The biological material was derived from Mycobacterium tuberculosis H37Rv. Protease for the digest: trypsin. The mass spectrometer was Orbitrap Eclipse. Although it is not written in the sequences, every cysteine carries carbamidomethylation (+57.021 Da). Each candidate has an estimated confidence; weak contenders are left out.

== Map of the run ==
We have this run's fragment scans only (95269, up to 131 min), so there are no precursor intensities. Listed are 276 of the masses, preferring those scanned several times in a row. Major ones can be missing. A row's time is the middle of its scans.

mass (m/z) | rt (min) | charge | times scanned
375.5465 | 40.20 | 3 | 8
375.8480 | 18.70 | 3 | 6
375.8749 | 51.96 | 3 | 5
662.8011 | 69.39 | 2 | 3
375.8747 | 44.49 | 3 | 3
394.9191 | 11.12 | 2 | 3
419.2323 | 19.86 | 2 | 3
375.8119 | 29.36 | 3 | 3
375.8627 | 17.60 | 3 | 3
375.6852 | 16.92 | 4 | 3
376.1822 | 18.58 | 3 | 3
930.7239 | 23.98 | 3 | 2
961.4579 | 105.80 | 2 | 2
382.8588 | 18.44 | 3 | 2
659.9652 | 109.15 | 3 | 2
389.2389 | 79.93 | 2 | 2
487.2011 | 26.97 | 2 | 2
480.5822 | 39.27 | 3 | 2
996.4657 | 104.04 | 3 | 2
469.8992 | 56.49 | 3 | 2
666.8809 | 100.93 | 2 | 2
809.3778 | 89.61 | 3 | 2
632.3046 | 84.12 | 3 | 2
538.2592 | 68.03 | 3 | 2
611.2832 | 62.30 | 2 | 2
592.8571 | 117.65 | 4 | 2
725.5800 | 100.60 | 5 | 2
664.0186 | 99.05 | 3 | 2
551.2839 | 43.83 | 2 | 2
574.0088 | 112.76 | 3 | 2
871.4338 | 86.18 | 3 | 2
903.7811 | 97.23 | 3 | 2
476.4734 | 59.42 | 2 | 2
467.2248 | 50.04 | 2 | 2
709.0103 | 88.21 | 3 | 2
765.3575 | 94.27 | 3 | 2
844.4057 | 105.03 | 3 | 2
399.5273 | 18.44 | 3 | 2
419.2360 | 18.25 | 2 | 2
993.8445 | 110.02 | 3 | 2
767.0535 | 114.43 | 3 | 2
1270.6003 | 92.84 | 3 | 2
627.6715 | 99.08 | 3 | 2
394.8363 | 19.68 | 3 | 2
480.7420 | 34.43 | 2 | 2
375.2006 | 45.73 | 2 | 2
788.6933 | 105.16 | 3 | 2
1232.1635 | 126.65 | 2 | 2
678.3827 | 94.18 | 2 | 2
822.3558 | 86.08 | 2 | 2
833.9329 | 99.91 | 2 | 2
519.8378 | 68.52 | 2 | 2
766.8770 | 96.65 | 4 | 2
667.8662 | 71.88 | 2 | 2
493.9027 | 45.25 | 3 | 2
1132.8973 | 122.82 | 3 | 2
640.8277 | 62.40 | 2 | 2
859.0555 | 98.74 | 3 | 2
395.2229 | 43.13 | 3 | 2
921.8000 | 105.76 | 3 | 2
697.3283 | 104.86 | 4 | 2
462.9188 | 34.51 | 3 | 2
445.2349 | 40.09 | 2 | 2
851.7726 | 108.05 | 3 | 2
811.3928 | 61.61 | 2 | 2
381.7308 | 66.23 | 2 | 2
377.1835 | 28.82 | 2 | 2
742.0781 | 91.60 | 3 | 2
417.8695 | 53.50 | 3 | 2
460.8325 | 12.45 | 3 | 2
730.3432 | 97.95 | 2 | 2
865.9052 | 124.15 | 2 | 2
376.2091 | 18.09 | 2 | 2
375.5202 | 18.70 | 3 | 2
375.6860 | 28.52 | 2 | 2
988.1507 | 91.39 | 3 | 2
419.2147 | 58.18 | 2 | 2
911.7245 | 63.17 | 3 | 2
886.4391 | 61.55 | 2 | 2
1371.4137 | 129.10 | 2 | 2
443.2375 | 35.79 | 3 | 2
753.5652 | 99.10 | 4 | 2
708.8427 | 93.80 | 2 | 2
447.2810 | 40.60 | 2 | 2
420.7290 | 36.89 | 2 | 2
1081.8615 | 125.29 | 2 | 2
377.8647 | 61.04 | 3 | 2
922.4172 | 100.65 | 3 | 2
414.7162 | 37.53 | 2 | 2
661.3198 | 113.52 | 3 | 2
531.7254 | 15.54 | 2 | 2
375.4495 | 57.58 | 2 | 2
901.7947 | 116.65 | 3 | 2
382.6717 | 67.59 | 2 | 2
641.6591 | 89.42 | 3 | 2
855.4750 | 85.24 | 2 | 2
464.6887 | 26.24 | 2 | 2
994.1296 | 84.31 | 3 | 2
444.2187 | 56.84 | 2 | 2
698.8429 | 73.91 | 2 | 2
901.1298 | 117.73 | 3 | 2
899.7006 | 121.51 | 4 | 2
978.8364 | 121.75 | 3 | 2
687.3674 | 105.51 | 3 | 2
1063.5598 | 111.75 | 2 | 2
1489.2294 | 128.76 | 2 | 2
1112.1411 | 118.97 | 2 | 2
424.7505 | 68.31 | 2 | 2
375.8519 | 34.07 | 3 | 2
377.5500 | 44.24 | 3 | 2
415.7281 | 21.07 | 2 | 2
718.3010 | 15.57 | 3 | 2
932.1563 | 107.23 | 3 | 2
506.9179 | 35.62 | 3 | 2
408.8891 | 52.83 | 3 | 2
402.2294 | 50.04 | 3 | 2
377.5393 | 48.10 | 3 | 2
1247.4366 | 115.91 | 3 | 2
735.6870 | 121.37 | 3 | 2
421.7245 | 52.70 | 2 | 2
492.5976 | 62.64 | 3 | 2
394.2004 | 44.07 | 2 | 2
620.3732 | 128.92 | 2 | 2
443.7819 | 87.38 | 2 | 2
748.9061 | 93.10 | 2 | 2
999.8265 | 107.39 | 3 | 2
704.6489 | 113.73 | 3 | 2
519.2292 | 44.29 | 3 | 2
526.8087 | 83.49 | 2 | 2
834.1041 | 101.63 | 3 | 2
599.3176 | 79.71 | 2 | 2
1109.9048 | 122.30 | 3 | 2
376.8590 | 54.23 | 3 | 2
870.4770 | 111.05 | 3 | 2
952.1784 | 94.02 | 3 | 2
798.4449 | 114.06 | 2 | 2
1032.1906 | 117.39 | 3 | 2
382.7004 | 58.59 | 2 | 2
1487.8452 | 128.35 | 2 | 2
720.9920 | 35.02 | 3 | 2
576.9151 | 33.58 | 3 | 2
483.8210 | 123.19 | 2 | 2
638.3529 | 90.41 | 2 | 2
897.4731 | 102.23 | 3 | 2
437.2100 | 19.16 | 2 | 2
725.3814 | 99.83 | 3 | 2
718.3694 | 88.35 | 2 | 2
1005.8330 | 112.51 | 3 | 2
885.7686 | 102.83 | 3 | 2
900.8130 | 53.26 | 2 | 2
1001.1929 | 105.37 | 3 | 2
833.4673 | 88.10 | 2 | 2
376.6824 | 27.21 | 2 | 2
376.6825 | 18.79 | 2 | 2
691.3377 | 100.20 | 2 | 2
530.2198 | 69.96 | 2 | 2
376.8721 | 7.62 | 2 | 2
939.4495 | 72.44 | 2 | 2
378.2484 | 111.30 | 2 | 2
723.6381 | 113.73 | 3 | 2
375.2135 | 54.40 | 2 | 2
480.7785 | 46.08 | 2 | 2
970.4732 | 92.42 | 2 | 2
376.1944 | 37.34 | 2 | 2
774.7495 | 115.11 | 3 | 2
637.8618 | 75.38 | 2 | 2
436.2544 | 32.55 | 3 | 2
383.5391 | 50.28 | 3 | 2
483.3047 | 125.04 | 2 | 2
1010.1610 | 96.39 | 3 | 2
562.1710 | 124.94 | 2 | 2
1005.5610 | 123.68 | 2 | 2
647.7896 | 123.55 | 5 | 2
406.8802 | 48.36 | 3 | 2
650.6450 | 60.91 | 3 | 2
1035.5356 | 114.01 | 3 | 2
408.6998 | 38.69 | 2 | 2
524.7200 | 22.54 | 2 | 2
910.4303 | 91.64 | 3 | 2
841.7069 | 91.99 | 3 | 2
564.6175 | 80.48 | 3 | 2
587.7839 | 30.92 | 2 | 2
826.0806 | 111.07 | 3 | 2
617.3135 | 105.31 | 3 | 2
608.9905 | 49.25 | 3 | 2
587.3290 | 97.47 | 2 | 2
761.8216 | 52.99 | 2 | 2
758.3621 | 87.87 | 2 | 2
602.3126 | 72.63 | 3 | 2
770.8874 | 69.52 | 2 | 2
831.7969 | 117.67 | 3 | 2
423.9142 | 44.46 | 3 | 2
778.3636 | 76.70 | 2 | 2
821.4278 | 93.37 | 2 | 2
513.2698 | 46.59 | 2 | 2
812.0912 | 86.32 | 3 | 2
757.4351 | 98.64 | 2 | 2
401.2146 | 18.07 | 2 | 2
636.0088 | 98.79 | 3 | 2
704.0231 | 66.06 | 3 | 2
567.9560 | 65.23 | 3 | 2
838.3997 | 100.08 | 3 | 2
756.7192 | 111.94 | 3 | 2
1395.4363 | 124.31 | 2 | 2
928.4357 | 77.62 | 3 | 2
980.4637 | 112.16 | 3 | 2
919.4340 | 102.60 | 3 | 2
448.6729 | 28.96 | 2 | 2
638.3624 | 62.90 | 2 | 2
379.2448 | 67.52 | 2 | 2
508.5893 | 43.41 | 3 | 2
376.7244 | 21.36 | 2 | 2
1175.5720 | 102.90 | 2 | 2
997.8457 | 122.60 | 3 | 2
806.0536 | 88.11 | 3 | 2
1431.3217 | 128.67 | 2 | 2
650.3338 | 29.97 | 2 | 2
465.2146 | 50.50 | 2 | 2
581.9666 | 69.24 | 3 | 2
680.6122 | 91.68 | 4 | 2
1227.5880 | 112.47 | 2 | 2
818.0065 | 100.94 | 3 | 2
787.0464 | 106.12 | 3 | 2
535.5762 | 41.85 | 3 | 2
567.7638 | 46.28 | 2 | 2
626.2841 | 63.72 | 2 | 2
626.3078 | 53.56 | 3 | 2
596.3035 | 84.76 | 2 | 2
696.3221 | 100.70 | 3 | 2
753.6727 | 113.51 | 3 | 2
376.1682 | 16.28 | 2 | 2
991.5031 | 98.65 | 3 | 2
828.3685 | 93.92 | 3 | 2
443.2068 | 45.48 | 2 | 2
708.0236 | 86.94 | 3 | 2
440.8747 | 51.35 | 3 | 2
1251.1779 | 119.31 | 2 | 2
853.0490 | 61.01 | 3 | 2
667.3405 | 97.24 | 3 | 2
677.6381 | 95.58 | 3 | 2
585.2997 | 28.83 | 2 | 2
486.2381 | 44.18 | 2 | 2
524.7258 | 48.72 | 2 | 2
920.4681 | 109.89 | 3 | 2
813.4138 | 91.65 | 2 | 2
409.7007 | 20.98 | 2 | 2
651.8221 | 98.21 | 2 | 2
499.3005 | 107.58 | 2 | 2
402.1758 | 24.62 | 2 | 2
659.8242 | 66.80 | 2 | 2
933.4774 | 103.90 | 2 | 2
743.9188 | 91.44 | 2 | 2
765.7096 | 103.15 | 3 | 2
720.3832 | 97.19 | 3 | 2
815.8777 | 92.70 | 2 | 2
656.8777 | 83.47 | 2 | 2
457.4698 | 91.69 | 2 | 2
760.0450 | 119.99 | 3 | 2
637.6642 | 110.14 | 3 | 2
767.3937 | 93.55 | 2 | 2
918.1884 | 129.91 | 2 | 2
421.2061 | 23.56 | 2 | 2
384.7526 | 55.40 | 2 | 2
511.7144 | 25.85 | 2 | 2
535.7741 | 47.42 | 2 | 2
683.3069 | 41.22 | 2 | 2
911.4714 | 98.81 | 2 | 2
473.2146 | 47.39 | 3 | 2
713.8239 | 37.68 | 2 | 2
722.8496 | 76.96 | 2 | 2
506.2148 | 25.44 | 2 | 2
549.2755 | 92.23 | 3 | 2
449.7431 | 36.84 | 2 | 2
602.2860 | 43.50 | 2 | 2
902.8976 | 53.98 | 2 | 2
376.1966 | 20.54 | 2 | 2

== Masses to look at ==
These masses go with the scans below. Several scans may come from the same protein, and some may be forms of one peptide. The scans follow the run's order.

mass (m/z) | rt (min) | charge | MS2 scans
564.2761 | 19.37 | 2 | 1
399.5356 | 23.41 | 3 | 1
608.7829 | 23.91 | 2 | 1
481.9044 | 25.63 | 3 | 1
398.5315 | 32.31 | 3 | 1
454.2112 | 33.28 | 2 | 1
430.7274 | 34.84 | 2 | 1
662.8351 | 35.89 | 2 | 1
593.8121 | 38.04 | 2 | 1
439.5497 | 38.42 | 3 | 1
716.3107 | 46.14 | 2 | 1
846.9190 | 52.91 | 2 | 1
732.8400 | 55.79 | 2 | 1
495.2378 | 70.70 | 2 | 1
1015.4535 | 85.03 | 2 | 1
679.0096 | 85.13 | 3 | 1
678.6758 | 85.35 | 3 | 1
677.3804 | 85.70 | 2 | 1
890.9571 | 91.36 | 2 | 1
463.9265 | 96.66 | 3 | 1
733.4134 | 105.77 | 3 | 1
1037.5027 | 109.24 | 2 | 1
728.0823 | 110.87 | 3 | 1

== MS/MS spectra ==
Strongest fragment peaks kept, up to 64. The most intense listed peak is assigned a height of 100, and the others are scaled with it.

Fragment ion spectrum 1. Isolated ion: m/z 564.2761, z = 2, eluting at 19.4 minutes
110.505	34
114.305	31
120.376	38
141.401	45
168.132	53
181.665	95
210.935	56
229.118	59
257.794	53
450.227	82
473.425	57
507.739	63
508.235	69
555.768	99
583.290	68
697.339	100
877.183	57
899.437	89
Fragment ions: 583.290: y5, 697.339: y6 +N, 899.437: y8 +TT, 450.227: y8++, 507.739: y9++ +D, 229.118: b2 +LD, 555.768: precursor-NH3++
Best match: LDTTNHEAAR
Confidence: strong
From: Conserved alanine and arginine rich protein (Rv2731, I6XF60)

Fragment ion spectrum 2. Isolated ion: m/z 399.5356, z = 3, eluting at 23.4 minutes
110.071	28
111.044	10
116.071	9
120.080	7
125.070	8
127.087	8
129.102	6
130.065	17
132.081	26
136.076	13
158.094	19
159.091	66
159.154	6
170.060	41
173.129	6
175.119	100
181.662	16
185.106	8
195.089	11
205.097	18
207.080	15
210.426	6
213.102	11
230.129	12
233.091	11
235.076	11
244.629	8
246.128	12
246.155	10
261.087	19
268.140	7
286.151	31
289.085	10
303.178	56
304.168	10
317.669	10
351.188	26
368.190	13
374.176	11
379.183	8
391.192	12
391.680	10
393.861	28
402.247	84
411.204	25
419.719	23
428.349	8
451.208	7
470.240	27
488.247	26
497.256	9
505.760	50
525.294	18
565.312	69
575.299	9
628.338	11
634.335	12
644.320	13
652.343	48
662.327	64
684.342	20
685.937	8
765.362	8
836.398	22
Fragment ions: 175.119: y1 +R, 391.192: y3 +TD, 488.247: y4 +P, 244.629: y4++, 351.188: y6++ +GR, 419.719: y7++ +H, 470.240: y8++ +T, 505.760: y9++ +A, 158.094: y1-NH3, 684.342: y6-NH3, 411.204: y7-NH3++, 230.129: a2, 393.861: precursor-NH3+++, 110.071: H immonium, 159.091: W immonium
Best match: WATHGRPTDR
Confidence: very strong
From: Glutamine--fructose-6-phosphate aminotransferase [isomerizing] (glmS, P9WN49)

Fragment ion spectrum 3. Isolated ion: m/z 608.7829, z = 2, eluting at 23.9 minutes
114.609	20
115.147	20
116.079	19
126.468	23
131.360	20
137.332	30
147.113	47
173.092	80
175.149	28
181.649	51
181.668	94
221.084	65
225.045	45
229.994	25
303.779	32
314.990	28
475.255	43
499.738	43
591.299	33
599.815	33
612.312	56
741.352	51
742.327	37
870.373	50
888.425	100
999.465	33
Fragment ions: 147.113: y1 +K, 475.255: y4 +QAE, 612.312: y5 +H, 741.352: y6 +E, 888.425: y7 +F, 742.327: b6, 870.373: b7 +Q, 999.465: y8-NH3, 499.738: y8-H2O++, 173.092: a2
Best match: AEQFEHQAEK
Confidence: very strong
From: Conserved alanine and arginine rich protein (Rv2731, I6XF60)

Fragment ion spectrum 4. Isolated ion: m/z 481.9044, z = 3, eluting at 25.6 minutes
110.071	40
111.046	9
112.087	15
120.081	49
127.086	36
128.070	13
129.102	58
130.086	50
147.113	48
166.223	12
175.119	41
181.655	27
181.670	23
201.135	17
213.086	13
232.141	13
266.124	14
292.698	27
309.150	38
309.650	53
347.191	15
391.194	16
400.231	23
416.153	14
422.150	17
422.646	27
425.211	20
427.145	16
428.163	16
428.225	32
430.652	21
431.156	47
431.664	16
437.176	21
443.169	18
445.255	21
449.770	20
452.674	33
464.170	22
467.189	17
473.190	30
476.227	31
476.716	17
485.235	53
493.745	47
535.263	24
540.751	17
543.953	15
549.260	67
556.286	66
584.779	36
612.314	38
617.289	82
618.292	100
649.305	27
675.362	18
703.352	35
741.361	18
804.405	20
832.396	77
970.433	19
Compared with scan 3, this peptide measures about 227.14 Da heavier. Shared peaks include scan 3's y1, y5 and y6.
Fragment ions: 147.113: y1 +K, 347.191: y3 +AE, 612.314: y5 +HQ, 741.361: y6 +E, 428.225: b4, 556.286: b5 +Q, 703.352: b6 +F, 832.396: b7 +E, 485.235: b8++ +H, 549.260: b9++ +Q, 584.779: b10++ +A, 649.305: b11++ +E, 129.102: y1-H2O, 130.086: y1-NH3, 476.716: b8-NH3++, 540.751: b9-NH3++, 400.231: a4, 675.362: a6, 804.405: a7, 476.227: precursor-NH3+++, 110.071: H immonium, 112.087: R-NH3 immonium, 120.081: F immonium
Best match: ARAEQFEHQAEK
Confidence: very strong
From: Conserved alanine and arginine rich protein (Rv2731, I6XF60)

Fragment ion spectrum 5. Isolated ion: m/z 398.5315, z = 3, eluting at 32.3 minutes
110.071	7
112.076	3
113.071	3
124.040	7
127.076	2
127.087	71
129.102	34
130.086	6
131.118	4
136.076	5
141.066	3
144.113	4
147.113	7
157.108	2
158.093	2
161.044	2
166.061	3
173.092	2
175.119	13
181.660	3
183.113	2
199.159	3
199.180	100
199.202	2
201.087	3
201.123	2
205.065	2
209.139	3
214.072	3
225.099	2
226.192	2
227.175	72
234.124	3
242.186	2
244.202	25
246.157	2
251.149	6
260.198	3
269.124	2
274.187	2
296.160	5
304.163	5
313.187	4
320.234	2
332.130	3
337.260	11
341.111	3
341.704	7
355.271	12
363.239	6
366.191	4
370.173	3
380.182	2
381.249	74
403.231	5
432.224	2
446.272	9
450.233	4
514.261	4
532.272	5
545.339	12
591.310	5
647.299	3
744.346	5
Fragment ions: 175.119: y1 +R, 304.163: y2 +E, 403.231: y3 +V, 532.272: y4 +E, 647.299: y5 +D, 744.346: y6 +P, 450.233: b4, 157.108: y1-H2O, 158.093: y1-NH3, 514.261: y4-H2O, 141.066: b2-H2O, 432.224: b4-H2O, 136.076: Y immonium
Best match: GTKYPDEVER
Confidence: strong
From: Glutamine--fructose-6-phosphate aminotransferase [isomerizing] (glmS, P9WN49)

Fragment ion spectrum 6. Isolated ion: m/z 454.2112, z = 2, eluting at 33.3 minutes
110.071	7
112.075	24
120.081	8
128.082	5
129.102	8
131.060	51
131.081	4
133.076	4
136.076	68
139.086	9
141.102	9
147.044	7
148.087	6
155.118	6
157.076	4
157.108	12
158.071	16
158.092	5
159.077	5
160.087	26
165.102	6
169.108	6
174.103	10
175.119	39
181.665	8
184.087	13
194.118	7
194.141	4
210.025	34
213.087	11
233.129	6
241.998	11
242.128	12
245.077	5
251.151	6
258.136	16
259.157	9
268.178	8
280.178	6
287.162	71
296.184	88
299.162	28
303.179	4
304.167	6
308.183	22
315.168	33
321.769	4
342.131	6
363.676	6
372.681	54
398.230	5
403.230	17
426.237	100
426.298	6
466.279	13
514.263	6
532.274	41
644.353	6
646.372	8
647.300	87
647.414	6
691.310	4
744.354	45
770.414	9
Relative to scan 5, this peptide measures about 286.16 Da lighter. The peaks in common include that scan's y1, y3, y4, y5 and y6.
Fragment ions: 175.119: y1 +R, 403.230: y3 +VE, 532.274: y4 +E, 647.300: y5 +D, 744.354: y6 +P, 372.681: y6++, 157.108: y1-H2O, 158.092: y1-NH3, 514.263: y4-H2O, 363.676: y6-H2O++, 233.129: a2, 342.131: internal PDE, 136.076: Y immonium
Best match: YPDEVER
Confidence: very strong
From: Glutamine--fructose-6-phosphate aminotransferase [isomerizing] (glmS, P9WN49)

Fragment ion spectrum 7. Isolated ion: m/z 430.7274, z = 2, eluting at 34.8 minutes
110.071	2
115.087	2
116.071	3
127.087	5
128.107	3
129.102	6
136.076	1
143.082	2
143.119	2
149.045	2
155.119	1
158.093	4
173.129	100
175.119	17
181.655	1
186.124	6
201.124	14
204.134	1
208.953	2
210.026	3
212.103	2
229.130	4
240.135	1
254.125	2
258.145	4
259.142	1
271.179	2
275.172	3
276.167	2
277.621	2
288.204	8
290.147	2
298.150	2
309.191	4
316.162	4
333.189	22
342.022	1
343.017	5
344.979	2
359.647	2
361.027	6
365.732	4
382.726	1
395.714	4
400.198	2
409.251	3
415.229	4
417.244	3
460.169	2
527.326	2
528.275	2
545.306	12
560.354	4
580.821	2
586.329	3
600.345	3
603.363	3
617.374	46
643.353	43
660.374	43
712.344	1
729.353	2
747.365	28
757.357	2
Fragment ions: 175.119: y1 +R, 288.204: y2 +L, 417.244: y3 +E, 545.306: y4 +Q, 747.365: y6 +SD, 201.124: b2 +LS, 158.093: y1-NH3, 271.179: y2-NH3, 528.275: y4-NH3, 729.353: y6-H2O, 173.129: a2, 460.169: internal SDQE
Best match: LSDQELR
Confidence: weak
Also possible: LSDQEIR (weak)
Leucine and isoleucine cannot be told apart here.
From: Glutamine--fructose-6-phosphate aminotransferase [isomerizing] (glmS, P9WN49) (or a close relative)

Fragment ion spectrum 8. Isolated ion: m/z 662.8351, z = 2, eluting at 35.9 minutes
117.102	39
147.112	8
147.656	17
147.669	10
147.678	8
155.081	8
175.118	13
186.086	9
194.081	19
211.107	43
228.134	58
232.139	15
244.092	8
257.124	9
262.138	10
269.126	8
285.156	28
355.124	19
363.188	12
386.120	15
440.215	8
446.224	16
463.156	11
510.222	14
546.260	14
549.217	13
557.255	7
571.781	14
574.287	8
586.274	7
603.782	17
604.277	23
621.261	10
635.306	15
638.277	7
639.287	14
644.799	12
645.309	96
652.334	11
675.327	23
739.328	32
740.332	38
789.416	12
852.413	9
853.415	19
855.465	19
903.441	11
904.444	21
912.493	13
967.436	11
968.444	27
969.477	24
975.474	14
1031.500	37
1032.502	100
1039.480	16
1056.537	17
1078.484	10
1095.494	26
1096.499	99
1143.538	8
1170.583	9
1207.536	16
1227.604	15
Fragment ions: 175.118: y1 +R, 232.139: y2 +G, 546.260: y5 +AQD, 855.465: y8 +PIV, 912.493: y9 +G, 1056.537: y11 +SG, 1170.583: y12 +N, 1227.604: y13 +G, 155.081: b2 +PG, 269.126: b3 +N
Best match: PGNSGGPIVAQDGR
Confidence: strong
From: Serine protease (Rv1043c, P96358)

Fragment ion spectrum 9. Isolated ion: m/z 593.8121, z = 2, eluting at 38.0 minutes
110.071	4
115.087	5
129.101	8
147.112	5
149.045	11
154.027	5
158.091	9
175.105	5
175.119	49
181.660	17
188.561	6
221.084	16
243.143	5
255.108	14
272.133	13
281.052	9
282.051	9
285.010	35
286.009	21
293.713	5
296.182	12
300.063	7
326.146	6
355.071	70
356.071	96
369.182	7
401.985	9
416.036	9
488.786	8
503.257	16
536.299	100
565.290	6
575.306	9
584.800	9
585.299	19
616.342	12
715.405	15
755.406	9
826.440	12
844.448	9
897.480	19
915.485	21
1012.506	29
Fragment ions: 175.119: y1 +R, 503.257: y5, 616.342: y6 +I, 715.405: y7 +V, 844.448: y8 +E, 915.485: y9 +A, 536.299: y10++ +R, 272.133: b2 +DR, 755.406: b7, 826.440: b8 +A, 897.480: b9 +A, 1012.506: b10 +D, 158.091: y1-NH3, 255.108: b2-NH3, 326.146: b3-NH3, 584.800: precursor-H2O++, 585.299: precursor-NH3++
Best match: DRAEVIAAADR
Confidence: very strong
From: Conserved alanine and arginine rich protein (Rv2731, I6XF60)

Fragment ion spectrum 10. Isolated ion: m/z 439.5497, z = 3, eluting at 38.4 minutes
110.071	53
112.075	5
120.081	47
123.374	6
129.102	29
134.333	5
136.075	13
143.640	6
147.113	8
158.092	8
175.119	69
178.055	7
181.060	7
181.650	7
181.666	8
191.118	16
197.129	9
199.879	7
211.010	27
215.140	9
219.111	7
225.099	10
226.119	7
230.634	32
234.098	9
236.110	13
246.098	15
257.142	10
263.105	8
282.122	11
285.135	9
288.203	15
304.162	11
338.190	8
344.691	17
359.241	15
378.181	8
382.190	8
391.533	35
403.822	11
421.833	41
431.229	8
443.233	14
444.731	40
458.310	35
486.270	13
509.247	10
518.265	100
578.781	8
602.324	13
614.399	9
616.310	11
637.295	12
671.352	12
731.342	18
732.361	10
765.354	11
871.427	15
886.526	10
Fragment ions: 175.119: y1 +R, 304.162: y2 +E, 230.634: y3++ +R, 344.691: y5++ +LD, 444.731: y7++ +AE, 518.265: y8++ +F, 391.533: y9+++ +H, 282.122: b3 +GSH, 158.092: y1-NH3, 443.233: y3-NH3, 671.352: y5-NH3, 871.427: y7-NH3, 191.118: internal FA-CO, 219.111: internal FA, 225.099: internal SH, 257.142: internal HF-CO, 285.135: internal HF, 110.071: H immonium, 120.081: F immonium
Best match: GSHFAELDRER
Confidence: very strong
From: Conserved alanine and arginine rich protein (Rv2731, I6XF60)

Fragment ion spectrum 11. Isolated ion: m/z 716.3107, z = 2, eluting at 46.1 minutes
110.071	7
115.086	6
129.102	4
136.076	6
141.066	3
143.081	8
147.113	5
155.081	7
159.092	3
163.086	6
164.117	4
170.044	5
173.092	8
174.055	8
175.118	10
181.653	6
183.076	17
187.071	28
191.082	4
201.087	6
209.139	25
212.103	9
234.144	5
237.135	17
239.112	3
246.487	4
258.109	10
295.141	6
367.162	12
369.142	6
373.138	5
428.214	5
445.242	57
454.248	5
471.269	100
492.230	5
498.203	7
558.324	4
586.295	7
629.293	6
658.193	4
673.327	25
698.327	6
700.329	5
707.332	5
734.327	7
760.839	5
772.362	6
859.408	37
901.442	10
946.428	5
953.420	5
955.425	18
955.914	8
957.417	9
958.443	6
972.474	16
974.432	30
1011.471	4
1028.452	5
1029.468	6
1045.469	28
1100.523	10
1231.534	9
Fragment ions: 175.118: y1 +R, 471.269: y4 +PQA, 586.295: y5 +D, 673.327: y6 +S, 859.408: y7 +W, 974.432: y8 +D, 1045.469: y9 +A, 1231.534: y11 +GE, 201.087: b2 +EA, 258.109: b3 +G, 1028.452: y9-NH3, 183.076: b2-H2O, 369.142: b4-H2O, 173.092: a2, 187.071: internal GE, 373.138: internal GEAD, 159.092: W immonium
Best match: EAGEADWSDPQAR
Confidence: very strong
From: Conserved alanine and arginine rich protein (Rv2731, I6XF60)

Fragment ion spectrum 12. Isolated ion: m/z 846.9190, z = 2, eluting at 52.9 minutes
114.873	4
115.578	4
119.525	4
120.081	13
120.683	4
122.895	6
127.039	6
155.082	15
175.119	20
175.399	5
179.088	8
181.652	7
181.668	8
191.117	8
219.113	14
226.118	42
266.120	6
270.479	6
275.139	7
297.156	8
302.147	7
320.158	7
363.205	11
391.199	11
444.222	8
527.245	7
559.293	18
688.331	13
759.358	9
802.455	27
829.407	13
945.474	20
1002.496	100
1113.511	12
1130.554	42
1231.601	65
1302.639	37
Fragment ions: 175.119: y1 +R, 559.293: y5, 688.331: y6 +E, 945.474: y9 +VSA, 1002.496: y10 +G, 1130.554: y11 +Q, 1231.601: y12 +T, 1302.639: y13 +A, 391.199: b4, 155.082: b2-H2O, 226.118: b3-H2O, 444.222: b5-H2O, 363.205: a4, 191.117: internal AF-CO, 219.113: internal AF, 302.147: internal TAF-H2O, 320.158: internal TAF, 120.081: F immonium
Best match: ATAFATQGVSAEAQANR
Confidence: very strong
From: D-alanyl-D-alanine dipeptidase (lpqR, O53850)

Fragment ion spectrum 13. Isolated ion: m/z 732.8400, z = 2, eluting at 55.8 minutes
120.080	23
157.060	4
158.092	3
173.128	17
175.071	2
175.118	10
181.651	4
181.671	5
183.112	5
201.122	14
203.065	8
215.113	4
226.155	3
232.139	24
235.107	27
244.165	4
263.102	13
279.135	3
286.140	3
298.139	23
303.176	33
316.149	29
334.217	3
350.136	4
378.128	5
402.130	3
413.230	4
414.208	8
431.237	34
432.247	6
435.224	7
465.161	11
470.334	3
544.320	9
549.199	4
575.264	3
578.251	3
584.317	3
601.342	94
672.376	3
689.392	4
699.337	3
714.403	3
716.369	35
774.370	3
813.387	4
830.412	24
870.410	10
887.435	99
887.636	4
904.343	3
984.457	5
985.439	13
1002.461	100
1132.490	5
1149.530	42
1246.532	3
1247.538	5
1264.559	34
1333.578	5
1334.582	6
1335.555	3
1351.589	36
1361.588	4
Fragment ions: 175.118: y1 +R, 232.139: y2 +G, 303.176: y3 +A, 431.237: y4 +Q, 544.320: y5 +L, 601.342: y6 +G, 716.369: y7 +D, 830.412: y8 +N, 887.435: y9 +G, 1002.461: y10 +D, 1149.530: y11 +F, 575.264: y11++, 1264.559: y12 +D, 1351.589: y13 +S, 201.122: b2 +IS, 316.149: b3 +D, 578.251: b5 +FD, 158.092: y1-NH3, 215.113: y2-NH3, 414.208: y4-NH3, 584.317: y6-NH3, 699.337: y7-NH3, 813.387: y8-NH3, 870.410: y9-NH3, 984.457: y10-H2O, 985.439: y10-NH3, 1132.490: y11-NH3, 1246.532: y12-H2O, 1247.538: y12-NH3, 1333.578: y13-H2O, 183.112: b2-H2O, 298.139: b3-H2O, 904.343: b9-NH3, 173.128: a2, 175.071: internal SD-CO, 203.065: internal SD, 235.107: internal DF-CO, 263.102: internal DF, 286.140: internal DGL, 350.136: internal SDF, 378.128: internal DFD, 465.161: internal SDFD, 120.080: F immonium, 1334.582: y13-H2O isotope
Best match: ISDFDGNDGLQAGR
Confidence: very strong
From: Glutamine--fructose-6-phosphate aminotransferase [isomerizing] (glmS, P9WN49)

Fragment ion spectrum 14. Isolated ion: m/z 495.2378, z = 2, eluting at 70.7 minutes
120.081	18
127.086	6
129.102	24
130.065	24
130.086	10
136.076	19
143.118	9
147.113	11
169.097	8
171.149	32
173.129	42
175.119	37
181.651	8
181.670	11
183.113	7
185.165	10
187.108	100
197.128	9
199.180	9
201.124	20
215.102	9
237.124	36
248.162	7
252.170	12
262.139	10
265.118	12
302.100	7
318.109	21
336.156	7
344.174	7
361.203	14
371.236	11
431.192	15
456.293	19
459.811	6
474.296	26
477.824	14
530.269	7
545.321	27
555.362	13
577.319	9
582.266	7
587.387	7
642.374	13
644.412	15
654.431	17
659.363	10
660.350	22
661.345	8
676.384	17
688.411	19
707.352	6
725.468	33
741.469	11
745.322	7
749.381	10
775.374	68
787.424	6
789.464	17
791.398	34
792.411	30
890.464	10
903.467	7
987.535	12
Fragment ions: 175.119: y1 +R, 361.203: y2 +W, 545.321: y4 +AL, 660.350: y5 +D, 775.374: y6 +D, 215.102: b2 +DV, 344.174: y2-NH3, 187.108: a2, 302.100: internal DDA
Best match: DVDDALWR
Confidence: very strong
From: Conserved alanine and arginine rich protein (Rv2731, I6XF60)

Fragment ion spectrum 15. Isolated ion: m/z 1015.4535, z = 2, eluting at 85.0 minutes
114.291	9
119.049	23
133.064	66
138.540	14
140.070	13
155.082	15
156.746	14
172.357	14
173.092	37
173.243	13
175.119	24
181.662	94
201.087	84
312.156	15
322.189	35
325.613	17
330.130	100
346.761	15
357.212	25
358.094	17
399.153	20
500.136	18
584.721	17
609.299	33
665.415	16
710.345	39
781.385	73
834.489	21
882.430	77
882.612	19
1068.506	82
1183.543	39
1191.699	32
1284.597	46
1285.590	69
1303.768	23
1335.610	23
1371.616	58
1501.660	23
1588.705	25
Fragment ions: 175.119: y1 +R, 322.189: y2 +F, 609.299: y5 +SAE, 710.345: y6 +T, 781.385: y7 +A, 882.430: y8 +T, 1068.506: y9 +W, 1183.543: y10 +D, 1284.597: y11 +T, 1371.616: y12 +S, 201.087: b2 +AE, 330.130: b3 +E, 173.092: a2, 1285.590: y11 isotope
Best match: AEELSESTDWTATSAEFR
Confidence: very strong
From: Conserved alanine and arginine rich protein (Rv2731, I6XF60)

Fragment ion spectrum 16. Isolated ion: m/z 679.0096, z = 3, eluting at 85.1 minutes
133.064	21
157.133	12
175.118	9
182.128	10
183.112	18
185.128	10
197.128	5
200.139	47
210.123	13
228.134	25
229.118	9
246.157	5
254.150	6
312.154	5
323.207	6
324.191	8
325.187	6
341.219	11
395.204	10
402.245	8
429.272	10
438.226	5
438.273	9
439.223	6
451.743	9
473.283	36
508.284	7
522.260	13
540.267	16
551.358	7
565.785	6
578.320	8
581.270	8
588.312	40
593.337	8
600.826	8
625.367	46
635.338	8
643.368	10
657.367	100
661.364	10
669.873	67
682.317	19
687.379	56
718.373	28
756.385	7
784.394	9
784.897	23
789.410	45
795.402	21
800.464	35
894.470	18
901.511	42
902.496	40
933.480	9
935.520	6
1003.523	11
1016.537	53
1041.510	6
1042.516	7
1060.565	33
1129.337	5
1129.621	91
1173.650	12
Fragment ions: 175.118: y1 +R, 395.204: y3 +GY, 581.270: y5 +AD, 682.317: y6 +T, 795.402: y7 +I, 894.470: y8 +V, 439.223: y8-NH3++, 588.312: y11-NH3++
Best match: EAVELGQDQAVVITADGYR isolated at M+1
Confidence: strong
From: Glutamine--fructose-6-phosphate aminotransferase [isomerizing] (glmS, P9WN49)

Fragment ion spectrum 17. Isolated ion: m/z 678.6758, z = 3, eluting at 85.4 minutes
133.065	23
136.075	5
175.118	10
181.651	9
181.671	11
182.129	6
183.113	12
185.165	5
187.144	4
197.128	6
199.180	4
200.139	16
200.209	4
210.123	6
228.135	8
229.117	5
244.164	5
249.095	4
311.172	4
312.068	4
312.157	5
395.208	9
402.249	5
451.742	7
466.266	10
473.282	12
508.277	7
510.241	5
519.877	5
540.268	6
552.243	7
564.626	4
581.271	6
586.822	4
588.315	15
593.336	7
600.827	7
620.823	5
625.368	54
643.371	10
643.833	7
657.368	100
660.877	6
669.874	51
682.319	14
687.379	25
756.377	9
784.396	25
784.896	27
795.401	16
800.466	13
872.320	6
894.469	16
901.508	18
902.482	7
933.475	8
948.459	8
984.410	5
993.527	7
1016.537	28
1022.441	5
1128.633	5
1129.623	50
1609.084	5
Fragment ions: 175.118: y1 +R, 395.208: y3 +GY, 510.241: y4 +D, 581.271: y5 +A, 682.319: y6 +T, 795.401: y7 +I, 894.469: y8 +V, 993.527: y9 +V, 588.315: y11-NH3++, 136.075: Y immonium
Best match: EAVELGQDQAVVITADGYR
Confidence: strong
From: Glutamine--fructose-6-phosphate aminotransferase [isomerizing] (glmS, P9WN49)
Another precursor seems to contribute: QVLDTLVDAGVAR, charge 2, m/z 678.88; its peaks: 228.135: b2, 402.249: y4, 473.282: y5, 687.379: y7, 800.466: y8, 901.508: y9, 1016.537: y10, 1129.623: y11

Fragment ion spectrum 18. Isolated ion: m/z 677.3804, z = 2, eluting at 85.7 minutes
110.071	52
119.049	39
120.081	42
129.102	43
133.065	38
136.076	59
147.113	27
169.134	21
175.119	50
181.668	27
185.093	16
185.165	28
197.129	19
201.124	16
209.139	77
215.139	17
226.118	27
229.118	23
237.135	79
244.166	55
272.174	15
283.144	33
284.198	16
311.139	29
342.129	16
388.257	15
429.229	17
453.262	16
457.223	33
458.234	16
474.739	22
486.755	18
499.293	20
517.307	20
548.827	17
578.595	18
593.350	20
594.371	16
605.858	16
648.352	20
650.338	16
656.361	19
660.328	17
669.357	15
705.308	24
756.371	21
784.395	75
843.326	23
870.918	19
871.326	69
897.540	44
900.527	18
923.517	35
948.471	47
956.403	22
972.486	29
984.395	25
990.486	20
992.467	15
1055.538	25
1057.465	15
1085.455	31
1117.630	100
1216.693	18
Fragment ions: 147.113: y1 +K, 388.257: y4 +GAL, 517.307: y5 +E, 897.540: y9, 1117.630: y11 +GY, 1216.693: y12 +V, 237.135: b2 +HV, 457.223: b4 +GY, 129.102: y1-H2O, 499.293: y5-H2O, 209.139: a2, 429.229: a4, 284.198: internal VAL, 110.071: H immonium, 136.076: Y immonium
Best match: HVGYPVALEGALK
Confidence: very strong
From: Glutamine--fructose-6-phosphate aminotransferase [isomerizing] (glmS, P9WN49)

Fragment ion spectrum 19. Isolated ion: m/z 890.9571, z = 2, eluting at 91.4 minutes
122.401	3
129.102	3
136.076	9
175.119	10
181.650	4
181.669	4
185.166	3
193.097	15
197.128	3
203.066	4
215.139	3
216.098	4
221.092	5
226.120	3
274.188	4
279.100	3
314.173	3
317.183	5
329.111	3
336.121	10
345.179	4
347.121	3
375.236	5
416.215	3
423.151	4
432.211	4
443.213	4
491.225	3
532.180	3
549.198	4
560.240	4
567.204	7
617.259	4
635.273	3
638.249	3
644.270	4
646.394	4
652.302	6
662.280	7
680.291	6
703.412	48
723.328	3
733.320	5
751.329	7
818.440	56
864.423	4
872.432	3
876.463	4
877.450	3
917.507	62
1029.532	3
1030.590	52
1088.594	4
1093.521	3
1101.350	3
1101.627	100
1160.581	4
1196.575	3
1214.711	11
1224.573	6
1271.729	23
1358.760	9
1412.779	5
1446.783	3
Fragment ions: 175.119: y1 +R, 274.188: y2 +V, 375.236: y3 +T, 646.394: y6 +GTL, 703.412: y7 +G, 818.440: y8 +D, 917.507: y9 +V, 1030.590: y10 +L, 1101.627: y11 +A, 1214.711: y12 +I, 1271.729: y13 +G, 1358.760: y14 +S, 221.092: b2 +GY, 336.121: b3 +D, 423.151: b4 +S, 567.204: b6 +SG, 680.291: b7 +I, 751.329: b8 +A, 549.198: b6-H2O, 662.280: b7-H2O, 733.320: b8-H2O, 193.097: a2, 723.328: a8, 197.128: internal TL-H2O, 203.066: internal DS, 215.139: internal TL, 216.098: internal GGT, 279.100: internal YD, 345.179: internal SSGI, 347.121: internal DSSG, 136.076: Y immonium
Best match: GYDSSGIALVDGGTLTVR
Confidence: very strong
From: Glutamine--fructose-6-phosphate aminotransferase [isomerizing] (glmS, P9WN49)

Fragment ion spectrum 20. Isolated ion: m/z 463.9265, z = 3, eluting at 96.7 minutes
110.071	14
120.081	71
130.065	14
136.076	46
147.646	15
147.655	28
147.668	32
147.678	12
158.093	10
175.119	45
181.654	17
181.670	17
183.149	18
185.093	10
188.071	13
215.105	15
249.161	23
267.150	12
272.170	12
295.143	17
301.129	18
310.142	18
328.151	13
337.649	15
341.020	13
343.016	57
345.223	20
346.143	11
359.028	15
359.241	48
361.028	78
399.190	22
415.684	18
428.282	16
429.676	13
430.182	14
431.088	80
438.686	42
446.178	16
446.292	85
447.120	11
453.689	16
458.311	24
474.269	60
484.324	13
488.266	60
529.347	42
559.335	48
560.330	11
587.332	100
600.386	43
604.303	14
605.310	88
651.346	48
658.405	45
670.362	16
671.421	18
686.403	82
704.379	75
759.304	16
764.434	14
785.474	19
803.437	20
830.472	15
Fragment ions: 175.119: y1 +R, 359.241: y3 +AL, 474.269: y4 +D, 605.310: y5 +M, 704.379: y6 +V, 803.437: y7 +V, 488.266: b4, 587.332: b5 +V, 686.403: b6 +V, 785.474: b7 +V, 158.093: y1-NH3, 559.335: a5, 658.405: a6, 346.143: internal VMD, 136.076: Y immonium
Best match: RPAYVVVMDALR
Confidence: very strong
From: Glutamine--fructose-6-phosphate aminotransferase [isomerizing] (glmS, P9WN49)

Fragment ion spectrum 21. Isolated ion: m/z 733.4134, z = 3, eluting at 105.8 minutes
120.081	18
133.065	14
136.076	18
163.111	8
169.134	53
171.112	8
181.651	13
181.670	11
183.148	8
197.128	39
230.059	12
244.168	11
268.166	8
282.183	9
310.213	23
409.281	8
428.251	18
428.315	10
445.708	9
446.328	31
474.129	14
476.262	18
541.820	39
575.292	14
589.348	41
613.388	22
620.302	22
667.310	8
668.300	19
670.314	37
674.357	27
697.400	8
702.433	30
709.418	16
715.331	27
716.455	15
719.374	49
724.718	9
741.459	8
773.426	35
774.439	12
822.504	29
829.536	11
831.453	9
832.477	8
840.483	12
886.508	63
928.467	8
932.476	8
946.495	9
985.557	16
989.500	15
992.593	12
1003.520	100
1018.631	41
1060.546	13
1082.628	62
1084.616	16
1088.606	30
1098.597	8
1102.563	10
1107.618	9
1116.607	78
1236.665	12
Fragment ions: 244.168: y2 +PK, 428.251: y4 +PS, 575.292: y5 +M(ox), 674.357: y6 +V, 773.426: y7 +V, 886.508: y8 +I, 1082.628: y10 +PV, 541.820: y10++, 476.262: b5, 589.348: b6 +L, 702.433: b7 +I, 946.495: b9 +ED, 1003.520: b10 +G, 1116.607: b11 +L, 822.504: y8-CH4SO, 1018.631: y10-CH4SO, 1098.597: b11-H2O, 1088.606: a11, 169.134: internal PV-CO, 171.112: internal GL, 197.128: internal PV, 268.166: internal GPI, 282.183: internal PIA, 310.213: internal LPV, 409.281: internal PVIV
Best match: HGPIALIEDGLPVIVVM(ox)PSPK
Confidence: very strong
From: Glutamine--fructose-6-phosphate aminotransferase [isomerizing] (glmS, P9WN49)

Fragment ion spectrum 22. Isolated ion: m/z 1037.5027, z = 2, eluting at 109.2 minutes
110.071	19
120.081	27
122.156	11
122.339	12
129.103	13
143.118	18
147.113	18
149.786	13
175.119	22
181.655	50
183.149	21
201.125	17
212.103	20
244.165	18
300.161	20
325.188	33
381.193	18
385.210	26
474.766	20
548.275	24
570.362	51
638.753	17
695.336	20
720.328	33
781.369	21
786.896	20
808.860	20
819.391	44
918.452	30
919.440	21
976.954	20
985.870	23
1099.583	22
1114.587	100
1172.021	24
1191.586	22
Fragment ions: none made
Best match: not identified

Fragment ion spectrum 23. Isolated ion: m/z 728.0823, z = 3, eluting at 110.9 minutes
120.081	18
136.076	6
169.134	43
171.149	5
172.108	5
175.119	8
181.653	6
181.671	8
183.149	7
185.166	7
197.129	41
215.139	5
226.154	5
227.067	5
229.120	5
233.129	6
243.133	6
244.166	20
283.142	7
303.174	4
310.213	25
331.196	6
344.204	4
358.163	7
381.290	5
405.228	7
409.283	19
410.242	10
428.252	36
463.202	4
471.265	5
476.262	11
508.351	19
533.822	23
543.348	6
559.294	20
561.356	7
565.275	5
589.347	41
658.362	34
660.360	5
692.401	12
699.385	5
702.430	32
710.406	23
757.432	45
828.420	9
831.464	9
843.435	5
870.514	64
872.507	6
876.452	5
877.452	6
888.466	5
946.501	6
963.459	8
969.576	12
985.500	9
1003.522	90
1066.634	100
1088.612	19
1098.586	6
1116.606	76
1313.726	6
Compared with scan 21, the neutral mass is about 15.99 Da lighter. Recurring here: scan 21's b5, b6, b7, b9, b10, b11, y2 and y4. Moved by the same mass: that scan's y5 to 559.294, y6 to 658.362, y7 to 757.432, y8 to 870.514, y10 to 1066.634.
Fragment ions: 244.166: y2 +PK, 331.196: y3 +S, 428.252: y4 +P, 559.294: y5 +M, 658.362: y6 +V, 757.432: y7 +V, 870.514: y8 +I, 969.576: y9 +V, 1066.634: y10 +P, 533.822: y10++, 405.228: b4, 476.262: b5 +A, 589.347: b6 +L, 702.430: b7 +I, 831.464: b8 +E, 946.501: b9 +D, 1003.522: b10 +G, 1116.606: b11 +L, 226.154: y2-H2O, 410.242: y4-H2O, 1098.586: b11-H2O, 561.356: a6, 1088.612: a11, 169.134: internal PV-CO, 197.129: internal PV, 215.139: internal IE-CO, 243.133: internal IE, 310.213: internal LPV, 358.163: internal IED, 409.283: internal PVIV, 508.351: internal PIALI
Best match: HGPIALIEDGLPVIVVMPSPK
Confidence: very strong
From: Glutamine--fructose-6-phosphate aminotransferase [isomerizing] (glmS, P9WN49)

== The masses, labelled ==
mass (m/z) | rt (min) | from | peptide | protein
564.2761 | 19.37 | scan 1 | LDTTNHEAAR | Conserved alanine and arginine rich protein (I6XF60)
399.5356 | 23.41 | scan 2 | WATHGRPTDR | glmS
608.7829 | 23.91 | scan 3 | AEQFEHQAEK | Conserved alanine and arginine rich protein (I6XF60)
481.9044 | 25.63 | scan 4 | ARAEQFEHQAEK | Conserved alanine and arginine rich protein (I6XF60)
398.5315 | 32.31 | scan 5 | GTKYPDEVER | glmS
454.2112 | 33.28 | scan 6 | YPDEVER | glmS
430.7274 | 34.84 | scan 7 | LSDQELR (I or L uncertain) | glmS (or a close relative)
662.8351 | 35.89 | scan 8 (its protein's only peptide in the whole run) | PGNSGGPIVAQDGR | Serine protease (P96358) (rests on one peptide)
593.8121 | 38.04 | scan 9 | DRAEVIAAADR | Conserved alanine and arginine rich protein (I6XF60)
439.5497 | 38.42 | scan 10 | GSHFAELDRER | Conserved alanine and arginine rich protein (I6XF60)
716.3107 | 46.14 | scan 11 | EAGEADWSDPQAR | Conserved alanine and arginine rich protein (I6XF60)
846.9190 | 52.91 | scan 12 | ATAFATQGVSAEAQANR | lpqR
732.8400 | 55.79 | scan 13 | ISDFDGNDGLQAGR | glmS
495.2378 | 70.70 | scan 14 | DVDDALWR | Conserved alanine and arginine rich protein (I6XF60)
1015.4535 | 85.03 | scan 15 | AEELSESTDWTATSAEFR | Conserved alanine and arginine rich protein (I6XF60)
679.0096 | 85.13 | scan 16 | EAVELGQDQAVVITADGYR isolated at M+1 | glmS
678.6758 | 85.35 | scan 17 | EAVELGQDQAVVITADGYR | glmS
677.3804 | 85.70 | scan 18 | HVGYPVALEGALK | glmS
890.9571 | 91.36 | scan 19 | GYDSSGIALVDGGTLTVR | glmS
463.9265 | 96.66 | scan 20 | RPAYVVVMDALR | glmS
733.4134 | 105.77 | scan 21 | HGPIALIEDGLPVIVVM(ox)PSPK | glmS
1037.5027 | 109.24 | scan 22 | unassigned | -
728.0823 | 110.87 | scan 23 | HGPIALIEDGLPVIVVMPSPK | glmS

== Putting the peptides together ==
- Scans 1, 3, 4, 9, 10, 11, 14 and 15: 8 peptides of Conserved alanine and arginine rich protein (Rv2731, I6XF60). These scans cover residues 149-159, 234-244, 258-275, 290-297, 338-347, 384-396 and 404-415 of its 450 residues.
- Scans 2, 5, 6, 7, 13, 16, 17, 18, 19, 20, 21 and 23: 10 peptides of Glutamine--fructose-6-phosphate aminotransferase [isomerizing] (glmS, P9WN49). These scans cover residues 11-22, 28-45, 77-86, 210-242, 296-302, 435-444, 485-497 and 516-536 of its 624 residues. 1 of the peptides could also come from a close relative.